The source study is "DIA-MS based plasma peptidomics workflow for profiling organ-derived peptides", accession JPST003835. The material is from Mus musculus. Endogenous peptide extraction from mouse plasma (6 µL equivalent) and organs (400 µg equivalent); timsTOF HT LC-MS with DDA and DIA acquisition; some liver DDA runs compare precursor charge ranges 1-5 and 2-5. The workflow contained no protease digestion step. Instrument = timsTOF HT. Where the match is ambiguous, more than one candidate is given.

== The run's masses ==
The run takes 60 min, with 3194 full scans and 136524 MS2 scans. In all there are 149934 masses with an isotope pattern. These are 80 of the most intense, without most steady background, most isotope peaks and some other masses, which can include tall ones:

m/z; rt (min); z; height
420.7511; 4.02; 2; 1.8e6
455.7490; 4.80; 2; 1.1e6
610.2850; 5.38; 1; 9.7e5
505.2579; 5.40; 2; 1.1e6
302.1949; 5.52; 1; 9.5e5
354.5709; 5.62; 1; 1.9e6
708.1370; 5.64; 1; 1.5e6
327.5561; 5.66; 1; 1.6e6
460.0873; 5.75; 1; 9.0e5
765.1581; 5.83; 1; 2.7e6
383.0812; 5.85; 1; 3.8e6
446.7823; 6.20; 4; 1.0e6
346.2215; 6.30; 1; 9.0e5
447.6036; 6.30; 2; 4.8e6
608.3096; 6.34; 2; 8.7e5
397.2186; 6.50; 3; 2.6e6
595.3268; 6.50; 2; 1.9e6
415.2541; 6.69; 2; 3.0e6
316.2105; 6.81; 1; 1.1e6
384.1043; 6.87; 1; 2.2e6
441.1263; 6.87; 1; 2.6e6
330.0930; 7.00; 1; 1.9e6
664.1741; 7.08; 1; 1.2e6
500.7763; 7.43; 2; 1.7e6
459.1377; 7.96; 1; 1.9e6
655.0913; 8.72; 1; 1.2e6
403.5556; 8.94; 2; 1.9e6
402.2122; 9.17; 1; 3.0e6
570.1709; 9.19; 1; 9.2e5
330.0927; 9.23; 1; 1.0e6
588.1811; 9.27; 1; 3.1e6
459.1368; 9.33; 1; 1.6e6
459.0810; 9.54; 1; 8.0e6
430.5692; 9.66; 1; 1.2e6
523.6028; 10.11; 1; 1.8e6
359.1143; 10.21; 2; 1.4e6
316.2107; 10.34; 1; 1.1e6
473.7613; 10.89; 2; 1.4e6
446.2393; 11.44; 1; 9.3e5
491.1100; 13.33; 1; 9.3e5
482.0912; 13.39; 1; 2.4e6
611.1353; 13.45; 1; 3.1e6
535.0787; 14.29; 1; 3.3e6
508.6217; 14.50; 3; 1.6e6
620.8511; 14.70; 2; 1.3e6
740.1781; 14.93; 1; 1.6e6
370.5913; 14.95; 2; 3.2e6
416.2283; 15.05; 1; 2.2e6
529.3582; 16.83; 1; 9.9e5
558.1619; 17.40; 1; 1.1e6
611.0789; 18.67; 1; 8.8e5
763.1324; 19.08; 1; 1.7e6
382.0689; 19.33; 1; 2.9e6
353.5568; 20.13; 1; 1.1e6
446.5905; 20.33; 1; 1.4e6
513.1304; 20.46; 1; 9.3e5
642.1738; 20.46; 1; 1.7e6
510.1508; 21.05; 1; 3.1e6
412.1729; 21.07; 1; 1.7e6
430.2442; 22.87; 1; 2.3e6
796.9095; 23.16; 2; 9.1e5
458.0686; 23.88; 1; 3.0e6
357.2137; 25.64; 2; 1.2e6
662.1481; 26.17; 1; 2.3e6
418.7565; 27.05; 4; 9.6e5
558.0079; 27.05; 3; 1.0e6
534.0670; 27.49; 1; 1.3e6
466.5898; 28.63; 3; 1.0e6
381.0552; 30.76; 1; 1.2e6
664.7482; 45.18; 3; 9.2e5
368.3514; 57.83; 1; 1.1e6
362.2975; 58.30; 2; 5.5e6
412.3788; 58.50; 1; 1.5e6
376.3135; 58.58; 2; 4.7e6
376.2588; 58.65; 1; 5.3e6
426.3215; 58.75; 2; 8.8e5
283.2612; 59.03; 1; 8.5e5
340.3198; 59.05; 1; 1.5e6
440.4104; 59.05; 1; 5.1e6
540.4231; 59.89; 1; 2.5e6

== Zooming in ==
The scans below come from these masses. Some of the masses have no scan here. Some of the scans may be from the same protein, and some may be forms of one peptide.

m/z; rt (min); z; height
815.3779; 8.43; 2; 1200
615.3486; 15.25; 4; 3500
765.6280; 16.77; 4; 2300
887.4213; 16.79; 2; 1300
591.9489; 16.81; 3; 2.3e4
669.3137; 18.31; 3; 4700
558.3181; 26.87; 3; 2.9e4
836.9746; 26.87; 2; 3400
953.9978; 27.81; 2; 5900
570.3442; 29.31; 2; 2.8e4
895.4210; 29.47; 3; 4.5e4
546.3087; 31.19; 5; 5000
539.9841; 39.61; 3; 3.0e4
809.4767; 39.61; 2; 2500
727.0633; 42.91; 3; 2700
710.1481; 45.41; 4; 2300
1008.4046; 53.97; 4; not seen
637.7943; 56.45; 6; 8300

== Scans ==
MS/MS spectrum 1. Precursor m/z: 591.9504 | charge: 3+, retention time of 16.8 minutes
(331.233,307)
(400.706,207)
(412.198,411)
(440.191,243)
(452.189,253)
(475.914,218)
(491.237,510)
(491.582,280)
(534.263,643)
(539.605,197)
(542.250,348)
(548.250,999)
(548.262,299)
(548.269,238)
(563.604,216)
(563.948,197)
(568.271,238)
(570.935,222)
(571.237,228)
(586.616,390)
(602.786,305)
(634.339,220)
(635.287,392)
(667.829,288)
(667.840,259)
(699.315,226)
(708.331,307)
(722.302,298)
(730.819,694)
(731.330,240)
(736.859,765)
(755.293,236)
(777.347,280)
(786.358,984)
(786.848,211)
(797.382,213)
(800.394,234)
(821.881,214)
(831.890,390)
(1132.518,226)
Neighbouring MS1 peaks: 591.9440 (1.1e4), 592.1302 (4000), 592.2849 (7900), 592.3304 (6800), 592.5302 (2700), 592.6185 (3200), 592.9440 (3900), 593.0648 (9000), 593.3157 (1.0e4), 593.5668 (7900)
Peak assignments: y3 = 331.233 | y12 2+ = 667.829 | y15 2+ = 800.394 | b5 = 440.191 | b8 = 755.293 | b14 2+ = 722.302 | b15 2+ = 786.358 | b16 2+ = 821.881 | b15-H2O 2+ = 777.347 | a5 = 412.198
Best match: SSGAHGEEGSARMWKAL
Estimated confidence: high, 90%

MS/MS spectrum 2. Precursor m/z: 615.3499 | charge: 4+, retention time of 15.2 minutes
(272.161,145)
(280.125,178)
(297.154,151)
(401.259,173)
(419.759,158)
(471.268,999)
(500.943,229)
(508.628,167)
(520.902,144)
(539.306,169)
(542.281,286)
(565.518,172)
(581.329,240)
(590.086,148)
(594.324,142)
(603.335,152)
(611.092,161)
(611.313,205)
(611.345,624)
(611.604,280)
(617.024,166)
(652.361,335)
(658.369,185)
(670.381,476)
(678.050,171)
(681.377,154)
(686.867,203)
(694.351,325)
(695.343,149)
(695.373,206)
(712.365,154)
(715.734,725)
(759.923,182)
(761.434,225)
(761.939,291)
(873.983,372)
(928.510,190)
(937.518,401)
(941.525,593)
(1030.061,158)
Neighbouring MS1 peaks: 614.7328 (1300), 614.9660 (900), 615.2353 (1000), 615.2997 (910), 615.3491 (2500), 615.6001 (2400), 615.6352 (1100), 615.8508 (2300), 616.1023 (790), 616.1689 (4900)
Peak assignments: y3 = 272.161 | y9 = 941.525 | y9 2+ = 471.268 | y15 2+ = 761.434 | y21 3+ = 715.734 | b6 = 611.313 | b7 = 712.365 | b9 = 937.518 | b14 2+ = 695.373 | b20 2+ = 1030.061 | b3-NH3 = 297.154 | b7-H2O = 694.351 | b7-NH3 = 695.343 | b12-NH3 2+ = 594.324 | b14-NH3 2+ = 686.867 | precursor-NH3 4+ = 611.092 | int. PTETL = 542.281 | y15 2+ isotope = 761.939
Best match: NAKPAETPKPIGNAKPTETLKPVG
Estimated confidence: high, 90%

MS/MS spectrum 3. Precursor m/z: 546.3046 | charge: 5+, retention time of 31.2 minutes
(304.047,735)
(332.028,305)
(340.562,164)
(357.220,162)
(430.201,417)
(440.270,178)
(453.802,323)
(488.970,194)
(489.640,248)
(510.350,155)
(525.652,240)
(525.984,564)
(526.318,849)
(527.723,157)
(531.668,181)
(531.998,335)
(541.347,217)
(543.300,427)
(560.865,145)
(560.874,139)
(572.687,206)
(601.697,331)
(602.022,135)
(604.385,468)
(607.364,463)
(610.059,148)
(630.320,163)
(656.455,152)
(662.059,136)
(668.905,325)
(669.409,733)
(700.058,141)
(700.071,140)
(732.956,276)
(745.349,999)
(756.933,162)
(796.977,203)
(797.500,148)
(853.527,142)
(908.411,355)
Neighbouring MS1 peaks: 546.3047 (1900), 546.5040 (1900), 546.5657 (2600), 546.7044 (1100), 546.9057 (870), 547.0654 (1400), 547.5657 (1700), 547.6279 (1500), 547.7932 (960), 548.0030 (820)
Peak assignments: y5 = 656.455 | y7 2+ = 453.802 | y8 2+ = 510.350 | y8 3+ = 340.562 | y9 2+ = 560.865 | y10 2+ = 604.385 | y11 2+ = 668.905 | y12 2+ = 732.956 | y12 3+ = 488.970 | y13 2+ = 796.977 | y13 3+ = 531.668 | y14 2+ = 853.527 | y15 3+ = 607.364 | y17 3+ = 700.058 | b4 = 430.201 | b6 = 630.320 | b7 = 745.349 | b8 = 908.411 | y13 3+ isotope = 531.998
Best match: DGRTLSDYNIQKESTLHLVLRLR
Estimated confidence: very high, 99%

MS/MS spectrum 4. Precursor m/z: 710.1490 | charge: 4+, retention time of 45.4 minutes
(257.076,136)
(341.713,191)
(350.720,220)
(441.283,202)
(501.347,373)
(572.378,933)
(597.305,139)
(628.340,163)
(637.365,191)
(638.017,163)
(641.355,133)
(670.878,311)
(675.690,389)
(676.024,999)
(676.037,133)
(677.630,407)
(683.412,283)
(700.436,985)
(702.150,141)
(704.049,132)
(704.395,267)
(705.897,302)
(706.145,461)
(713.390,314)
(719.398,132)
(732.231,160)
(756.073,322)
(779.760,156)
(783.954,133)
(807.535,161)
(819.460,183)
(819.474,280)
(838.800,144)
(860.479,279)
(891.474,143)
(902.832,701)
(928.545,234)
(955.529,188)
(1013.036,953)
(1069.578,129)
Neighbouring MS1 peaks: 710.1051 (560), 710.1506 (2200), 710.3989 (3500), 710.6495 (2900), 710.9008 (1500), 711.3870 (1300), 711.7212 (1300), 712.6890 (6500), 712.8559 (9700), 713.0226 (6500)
Peak assignments: none made
Best match: unknown

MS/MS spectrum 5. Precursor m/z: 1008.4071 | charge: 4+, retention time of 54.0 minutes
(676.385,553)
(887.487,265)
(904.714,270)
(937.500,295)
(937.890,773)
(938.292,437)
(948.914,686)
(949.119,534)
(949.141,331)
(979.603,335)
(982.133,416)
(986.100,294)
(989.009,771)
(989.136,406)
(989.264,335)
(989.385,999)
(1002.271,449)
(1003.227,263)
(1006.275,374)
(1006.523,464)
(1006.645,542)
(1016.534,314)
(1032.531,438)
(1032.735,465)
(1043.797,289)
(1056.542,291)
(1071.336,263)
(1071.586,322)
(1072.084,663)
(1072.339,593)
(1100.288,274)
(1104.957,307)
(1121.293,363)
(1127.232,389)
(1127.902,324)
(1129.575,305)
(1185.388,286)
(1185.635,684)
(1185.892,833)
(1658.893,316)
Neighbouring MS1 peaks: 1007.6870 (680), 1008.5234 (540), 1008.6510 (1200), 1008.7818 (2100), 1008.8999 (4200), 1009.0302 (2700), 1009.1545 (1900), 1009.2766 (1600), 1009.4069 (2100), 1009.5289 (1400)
Peak assignments: none made
Best match: unknown

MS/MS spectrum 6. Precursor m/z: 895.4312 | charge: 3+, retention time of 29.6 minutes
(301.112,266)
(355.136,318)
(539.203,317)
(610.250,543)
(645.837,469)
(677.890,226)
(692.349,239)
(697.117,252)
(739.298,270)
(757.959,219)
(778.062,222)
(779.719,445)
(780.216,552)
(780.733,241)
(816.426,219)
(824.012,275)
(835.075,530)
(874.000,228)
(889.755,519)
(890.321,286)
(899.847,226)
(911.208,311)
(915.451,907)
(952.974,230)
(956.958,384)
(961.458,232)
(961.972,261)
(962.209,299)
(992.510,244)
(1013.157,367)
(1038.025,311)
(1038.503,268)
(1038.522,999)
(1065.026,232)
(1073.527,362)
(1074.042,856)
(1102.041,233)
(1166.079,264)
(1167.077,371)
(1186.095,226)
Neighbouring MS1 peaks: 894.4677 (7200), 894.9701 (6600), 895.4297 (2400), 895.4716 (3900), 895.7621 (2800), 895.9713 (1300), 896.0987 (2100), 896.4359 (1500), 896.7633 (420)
Peak assignments: y5 = 539.203 | y6 = 610.250 | y7 = 739.298 | b10 2+ = 645.837 | b17 2+ = 1038.025 | b18 2+ = 1073.527 | b19 2+ = 1102.041 | b20 2+ = 1166.079 | b18-NH3 2+ = 1065.026 | b21-NH3 2+ = 1186.095 | precursor-NH3 3+ = 889.755 | int. QGD = 301.112
Best match: [+42.0106]-MDHKPLLQERPPAYNLEAGQGDY
Estimated confidence: high, 90%

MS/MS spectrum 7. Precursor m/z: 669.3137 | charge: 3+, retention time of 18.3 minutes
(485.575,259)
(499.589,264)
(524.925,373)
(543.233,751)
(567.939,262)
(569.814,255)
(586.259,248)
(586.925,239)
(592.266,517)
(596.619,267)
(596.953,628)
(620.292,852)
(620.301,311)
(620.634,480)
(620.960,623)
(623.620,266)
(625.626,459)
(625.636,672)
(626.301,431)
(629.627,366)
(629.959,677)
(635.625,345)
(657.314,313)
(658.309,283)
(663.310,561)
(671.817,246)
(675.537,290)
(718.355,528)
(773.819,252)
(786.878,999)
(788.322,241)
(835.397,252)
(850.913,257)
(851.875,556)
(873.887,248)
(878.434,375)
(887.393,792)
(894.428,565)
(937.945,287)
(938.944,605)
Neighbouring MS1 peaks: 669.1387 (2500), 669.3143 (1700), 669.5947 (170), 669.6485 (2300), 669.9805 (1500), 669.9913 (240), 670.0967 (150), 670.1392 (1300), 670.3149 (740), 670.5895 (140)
Peak assignments: y13 2+ = 718.355 | y14 2+ = 786.878 | y16 2+ = 850.913 | y17 2+ = 894.428 | y17 3+ = 596.619 | y18 2+ = 937.945 | y18 3+ = 625.636 | b16 2+ = 851.875 | b17 2+ = 887.393 | precursor-H2O 3+ = 663.310
Best match: MSSGAHGEEGSARMWKALT
Estimated confidence: high, 90%

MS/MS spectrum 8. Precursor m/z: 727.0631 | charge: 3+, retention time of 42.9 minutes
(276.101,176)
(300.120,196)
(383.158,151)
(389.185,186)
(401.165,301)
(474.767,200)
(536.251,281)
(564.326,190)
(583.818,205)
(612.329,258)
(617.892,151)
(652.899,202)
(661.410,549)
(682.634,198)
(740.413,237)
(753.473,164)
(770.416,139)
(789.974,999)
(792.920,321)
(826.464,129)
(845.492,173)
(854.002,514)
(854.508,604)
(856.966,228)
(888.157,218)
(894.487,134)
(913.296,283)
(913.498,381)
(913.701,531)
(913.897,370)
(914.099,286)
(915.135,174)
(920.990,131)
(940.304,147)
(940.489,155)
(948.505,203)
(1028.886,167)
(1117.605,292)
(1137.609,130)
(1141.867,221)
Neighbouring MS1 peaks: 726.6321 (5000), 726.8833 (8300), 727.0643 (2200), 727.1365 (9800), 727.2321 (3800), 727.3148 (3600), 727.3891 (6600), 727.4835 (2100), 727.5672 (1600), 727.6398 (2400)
Peak assignments: b3 = 300.120 | b4 = 401.165 | b14 2+ = 770.416 | b4-H2O = 383.158
Best match: PSDTIENVKAKIQDKEGIPP
Estimated confidence: low, 60%

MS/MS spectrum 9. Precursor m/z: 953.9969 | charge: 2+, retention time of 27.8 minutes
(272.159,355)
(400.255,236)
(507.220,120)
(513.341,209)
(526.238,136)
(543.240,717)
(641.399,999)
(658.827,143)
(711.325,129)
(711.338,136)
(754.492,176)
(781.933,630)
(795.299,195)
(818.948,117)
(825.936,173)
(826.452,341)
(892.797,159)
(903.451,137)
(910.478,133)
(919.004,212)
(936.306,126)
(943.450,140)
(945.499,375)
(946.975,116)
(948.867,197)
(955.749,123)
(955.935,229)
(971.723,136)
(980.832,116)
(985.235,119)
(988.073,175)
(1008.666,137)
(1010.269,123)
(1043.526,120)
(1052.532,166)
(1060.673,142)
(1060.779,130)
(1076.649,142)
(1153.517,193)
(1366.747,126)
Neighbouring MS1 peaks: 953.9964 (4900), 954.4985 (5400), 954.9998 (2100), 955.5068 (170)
Peak assignments: y3 = 272.159 | y4 = 400.255 | y5 = 513.341 | y7 = 641.399 | y8 = 754.492 | y17 2+ = 781.933 | b6 = 543.240 | b8 = 711.325 | b13 = 1153.517 | precursor-NH3 2+ = 945.499
Best match: AGESPTPAGDAQAIGALKPVG
Estimated confidence: high, 90%

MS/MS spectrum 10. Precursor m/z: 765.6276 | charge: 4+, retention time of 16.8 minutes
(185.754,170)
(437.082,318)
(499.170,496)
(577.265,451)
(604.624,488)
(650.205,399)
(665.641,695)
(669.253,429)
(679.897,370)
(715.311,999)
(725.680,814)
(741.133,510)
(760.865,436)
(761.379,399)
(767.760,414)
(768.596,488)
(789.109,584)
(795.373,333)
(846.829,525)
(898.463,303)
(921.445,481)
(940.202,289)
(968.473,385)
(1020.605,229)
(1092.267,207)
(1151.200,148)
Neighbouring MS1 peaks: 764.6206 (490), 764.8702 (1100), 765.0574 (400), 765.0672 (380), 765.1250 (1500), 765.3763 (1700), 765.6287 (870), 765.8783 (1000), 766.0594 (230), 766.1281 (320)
Peak assignments: none made
Best match: no confident match

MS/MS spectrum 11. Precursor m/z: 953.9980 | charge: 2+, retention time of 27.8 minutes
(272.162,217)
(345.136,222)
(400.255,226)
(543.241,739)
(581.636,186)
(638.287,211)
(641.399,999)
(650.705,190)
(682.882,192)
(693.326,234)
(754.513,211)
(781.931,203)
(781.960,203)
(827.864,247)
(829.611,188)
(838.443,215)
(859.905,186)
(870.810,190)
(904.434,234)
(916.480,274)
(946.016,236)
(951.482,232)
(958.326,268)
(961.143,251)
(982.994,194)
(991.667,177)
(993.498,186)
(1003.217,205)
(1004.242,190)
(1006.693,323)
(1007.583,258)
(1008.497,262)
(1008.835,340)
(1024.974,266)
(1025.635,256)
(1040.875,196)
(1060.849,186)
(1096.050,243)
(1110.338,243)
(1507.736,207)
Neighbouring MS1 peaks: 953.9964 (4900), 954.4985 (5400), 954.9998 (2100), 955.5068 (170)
The same precursor as scan 9 and at about the same time. Shared peaks include that scan's b6, y3, y4, y7 and y17 2+.
Peak assignments: y3 = 272.162 | y4 = 400.255 | y7 = 641.399 | y15 2+ = 682.882 | y17 2+ = 781.931 | b6 = 543.241 | b17 = 1507.736 | b20 2+ = 916.480 | y11-NH3 = 1007.583 | b8-H2O = 693.326
Best match: AGESPTPAGDAQAIGALKPVG
Estimated confidence: high, 90%

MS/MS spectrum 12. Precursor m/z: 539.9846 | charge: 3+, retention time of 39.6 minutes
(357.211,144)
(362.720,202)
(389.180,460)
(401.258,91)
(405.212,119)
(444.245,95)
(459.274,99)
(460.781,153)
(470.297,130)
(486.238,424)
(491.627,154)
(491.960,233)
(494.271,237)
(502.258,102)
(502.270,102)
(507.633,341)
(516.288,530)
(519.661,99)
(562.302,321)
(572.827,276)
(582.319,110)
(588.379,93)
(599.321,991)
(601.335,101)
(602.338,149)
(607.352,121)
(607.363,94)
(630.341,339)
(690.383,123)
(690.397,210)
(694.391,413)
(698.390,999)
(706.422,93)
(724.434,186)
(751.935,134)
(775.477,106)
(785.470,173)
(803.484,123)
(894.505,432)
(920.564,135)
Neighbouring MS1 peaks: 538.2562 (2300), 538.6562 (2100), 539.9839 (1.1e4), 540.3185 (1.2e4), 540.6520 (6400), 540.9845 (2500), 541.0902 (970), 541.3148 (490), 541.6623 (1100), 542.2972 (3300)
Peak assignments: y6 = 724.434 | y6 2+ = 362.720 | y8 = 920.564 | y8 2+ = 460.781 | y13 3+ = 507.633 | b4 = 486.238 | b5 = 599.321 | b6 = 698.390 | b8 = 894.505 | b9 2+ = 516.288 | b10 2+ = 572.827 | b11 2+ = 630.341 | b12 2+ = 694.391 | y6-H2O = 706.422 | y13-H2O 2+ = 751.935 | int. LDK = 357.211 | int. PYQ = 389.180 | int. YQL = 405.212 | int. LDKI = 470.297 | int. HLDK = 494.271 | int. PVHLD = 562.302 | int. PYQLV = 601.335 | int. PVHLDK = 690.397
Best match: PPYQLVPVHLDKIV
Estimated confidence: very high, 99%

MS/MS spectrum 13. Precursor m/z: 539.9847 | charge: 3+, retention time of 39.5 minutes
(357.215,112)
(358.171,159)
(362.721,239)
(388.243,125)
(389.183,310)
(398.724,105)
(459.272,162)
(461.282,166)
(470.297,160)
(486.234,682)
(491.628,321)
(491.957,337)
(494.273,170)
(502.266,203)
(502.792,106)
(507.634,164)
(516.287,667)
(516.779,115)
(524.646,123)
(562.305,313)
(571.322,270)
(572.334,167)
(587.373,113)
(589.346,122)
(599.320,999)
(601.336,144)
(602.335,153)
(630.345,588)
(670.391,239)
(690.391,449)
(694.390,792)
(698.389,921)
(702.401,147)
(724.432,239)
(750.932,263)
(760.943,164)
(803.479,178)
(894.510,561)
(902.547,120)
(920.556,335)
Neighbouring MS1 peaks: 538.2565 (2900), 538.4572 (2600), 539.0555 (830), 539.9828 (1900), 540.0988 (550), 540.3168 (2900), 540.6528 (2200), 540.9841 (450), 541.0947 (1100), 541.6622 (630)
Same precursor as scan 12 and at about the same time. Shared peaks include that scan's b8, b9 2+, b11 2+, b12 2+, y6, y6 2+, y8 and y13 3+.
Peak assignments: y5 = 587.373 | y6 = 724.432 | y6 2+ = 362.721 | y8 = 920.556 | y13 2+ = 760.943 | y13 3+ = 507.634 | b3 = 358.171 | b4 = 486.234 | b5 = 599.320 | b6 = 698.389 | b8 = 894.510 | b9 2+ = 516.287 | b11 2+ = 630.345 | b12 2+ = 694.390 | b13 2+ = 750.932 | y8-H2O = 902.547 | a5 = 571.322 | a6 = 670.391 | int. LDK = 357.215 | int. PYQ = 389.183 | int. LDKI = 470.297 | int. HLDK = 494.273 | int. PYQL = 502.266 | int. PYQLV = 601.336 | int. PVHLDK = 690.391
Best match: PPYQLVPVHLDKIV
Estimated confidence: very high, 99%

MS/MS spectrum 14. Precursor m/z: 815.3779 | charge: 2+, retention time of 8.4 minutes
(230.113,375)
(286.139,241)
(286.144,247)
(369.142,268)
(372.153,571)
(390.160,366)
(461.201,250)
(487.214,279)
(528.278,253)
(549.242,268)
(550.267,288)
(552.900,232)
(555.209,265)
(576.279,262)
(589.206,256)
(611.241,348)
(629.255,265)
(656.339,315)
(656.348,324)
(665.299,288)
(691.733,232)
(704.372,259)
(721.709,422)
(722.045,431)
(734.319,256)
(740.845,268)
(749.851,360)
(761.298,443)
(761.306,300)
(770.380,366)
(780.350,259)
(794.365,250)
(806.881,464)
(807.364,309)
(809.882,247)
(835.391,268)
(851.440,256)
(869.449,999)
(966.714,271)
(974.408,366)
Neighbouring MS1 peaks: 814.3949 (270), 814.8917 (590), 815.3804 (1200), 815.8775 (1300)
Peak assignments: y3 = 390.160 | y4 = 461.201 | y7 = 761.306 | y9 = 974.408 | b4 = 528.278 | b5 = 656.339 | b6 = 770.380 | b7 = 869.449 | y3-H2O = 372.153 | b7-H2O = 851.440 | b10-H2O 2+ = 576.279 | b13-NH3 2+ = 740.845
Best match: EREIQNVGDQAQEN
Estimated confidence: high, 90%

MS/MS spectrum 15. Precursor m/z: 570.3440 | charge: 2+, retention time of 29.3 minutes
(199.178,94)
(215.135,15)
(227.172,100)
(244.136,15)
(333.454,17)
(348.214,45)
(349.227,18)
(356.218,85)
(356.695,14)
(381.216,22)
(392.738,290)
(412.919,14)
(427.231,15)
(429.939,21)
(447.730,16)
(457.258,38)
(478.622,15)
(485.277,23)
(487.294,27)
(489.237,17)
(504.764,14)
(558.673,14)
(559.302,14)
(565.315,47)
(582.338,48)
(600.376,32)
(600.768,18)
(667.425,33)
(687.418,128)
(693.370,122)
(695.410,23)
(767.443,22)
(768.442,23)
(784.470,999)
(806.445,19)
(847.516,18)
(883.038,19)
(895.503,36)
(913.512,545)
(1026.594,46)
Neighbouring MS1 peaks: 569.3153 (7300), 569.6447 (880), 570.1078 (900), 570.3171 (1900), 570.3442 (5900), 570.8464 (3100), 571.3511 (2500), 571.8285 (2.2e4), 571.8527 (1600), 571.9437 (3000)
Peak assignments: y4 = 487.294 | y5 = 600.376 | y6 = 687.418 | y7 = 784.470 | y7 2+ = 392.738 | y8 = 913.512 | y8 2+ = 457.258 | y9 = 1026.594 | b2 = 227.172 | b3 = 356.218 | y7-NH3 = 767.443 | y8-H2O = 895.503 | a2 = 199.178 | int. PSLRQ = 582.338
Best match: IIEPSLRQLA
Estimated confidence: very high, 99%

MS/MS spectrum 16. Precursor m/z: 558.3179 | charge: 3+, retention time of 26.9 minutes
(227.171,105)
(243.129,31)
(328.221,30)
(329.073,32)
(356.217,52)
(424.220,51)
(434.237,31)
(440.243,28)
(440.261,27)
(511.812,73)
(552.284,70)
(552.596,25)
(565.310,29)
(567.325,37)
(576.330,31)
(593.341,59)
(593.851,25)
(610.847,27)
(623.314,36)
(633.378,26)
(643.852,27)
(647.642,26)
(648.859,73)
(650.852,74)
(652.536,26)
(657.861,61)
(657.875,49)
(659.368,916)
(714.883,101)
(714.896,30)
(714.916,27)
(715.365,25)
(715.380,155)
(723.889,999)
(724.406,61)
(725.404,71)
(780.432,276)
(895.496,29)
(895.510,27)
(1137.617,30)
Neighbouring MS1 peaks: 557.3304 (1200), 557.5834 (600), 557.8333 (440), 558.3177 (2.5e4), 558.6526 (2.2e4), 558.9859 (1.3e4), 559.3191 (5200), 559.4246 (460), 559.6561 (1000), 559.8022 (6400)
Compared with scan 15, the neutral mass is about 533.26 Da heavier. The peaks in common include that scan's b3. Shifted by that mass, divided by the ion's charge: that scan's y7 2+ to 659.368 (y11 2+ here), y8 2+ to 723.889 (y12 2+ here).
Peak assignments: y3 = 424.220 | y4 = 552.284 | y5 = 623.314 | y9 2+ = 567.325 | y10 2+ = 610.847 | y11 2+ = 659.368 | y12 2+ = 723.889 | y13 2+ = 780.432 | b3 = 356.217 | y11-NH3 2+ = 650.852 | y12-H2O 2+ = 714.883 | y12-NH3 2+ = 715.380 | a3 = 328.221
Best match: IIEPSLRQLAQKYN
Estimated confidence: very high, 99%

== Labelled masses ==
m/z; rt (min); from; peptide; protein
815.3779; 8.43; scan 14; EREIQNVGDQAQEN; Pigr
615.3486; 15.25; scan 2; NAKPAETPKPIGNAKPTETLKPVG; Mylk
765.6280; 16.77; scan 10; unassigned; -
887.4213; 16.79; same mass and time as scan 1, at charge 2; SSGAHGEEGSARMWKAL; Cox6a1
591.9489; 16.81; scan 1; SSGAHGEEGSARMWKAL; Cox6a1
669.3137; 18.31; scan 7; MSSGAHGEEGSARMWKALT; Cox6a1
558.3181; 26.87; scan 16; IIEPSLRQLAQKYN; Uba52
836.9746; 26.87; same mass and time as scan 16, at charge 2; IIEPSLRQLAQKYN; Uba52
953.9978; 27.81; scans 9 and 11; AGESPTPAGDAQAIGALKPVG; Mylk
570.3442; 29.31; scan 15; IIEPSLRQLA; Uba52
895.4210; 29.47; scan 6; [+42.0106]-MDHKPLLQERPPAYNLEAGQGDY; Bri3
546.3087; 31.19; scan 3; DGRTLSDYNIQKESTLHLVLRLR; Uba52 (or a close relative)
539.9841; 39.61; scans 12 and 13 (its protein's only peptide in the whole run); PPYQLVPVHLDKIV; Rnase6 (rests on one peptide)
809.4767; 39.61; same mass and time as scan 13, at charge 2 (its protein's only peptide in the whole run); PPYQLVPVHLDKIV; Rnase6 (rests on one peptide)
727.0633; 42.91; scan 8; PSDTIENVKAKIQDKEGIPP (uncertain); Uba52 (or a close relative), if the peptide is right
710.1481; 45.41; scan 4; unassigned; -
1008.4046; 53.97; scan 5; unassigned; -
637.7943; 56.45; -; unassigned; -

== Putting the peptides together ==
- Scans 1 and 7: 2 peptides of Cytochrome c oxidase subunit 6A1, mitochondrial (Cox6a1, P43024). These scans cover residues 26-44 of its 111 residues.
- Scans 2, 9 and 11: 2 peptides of Myosin light chain kinase, smooth muscle (Mylk, Q6PDN3). These scans cover residues 994-1038 of its 1941 residues.
- Scans 3, 15 and 16: 3 peptides of Ubiquitin-ribosomal protein eL40 fusion protein (Uba52, P62984). These scans cover residues 52-74 and 77-90 of its 128 residues. 1 of the peptides could also come from a close relative. Scan 8 may belong here too.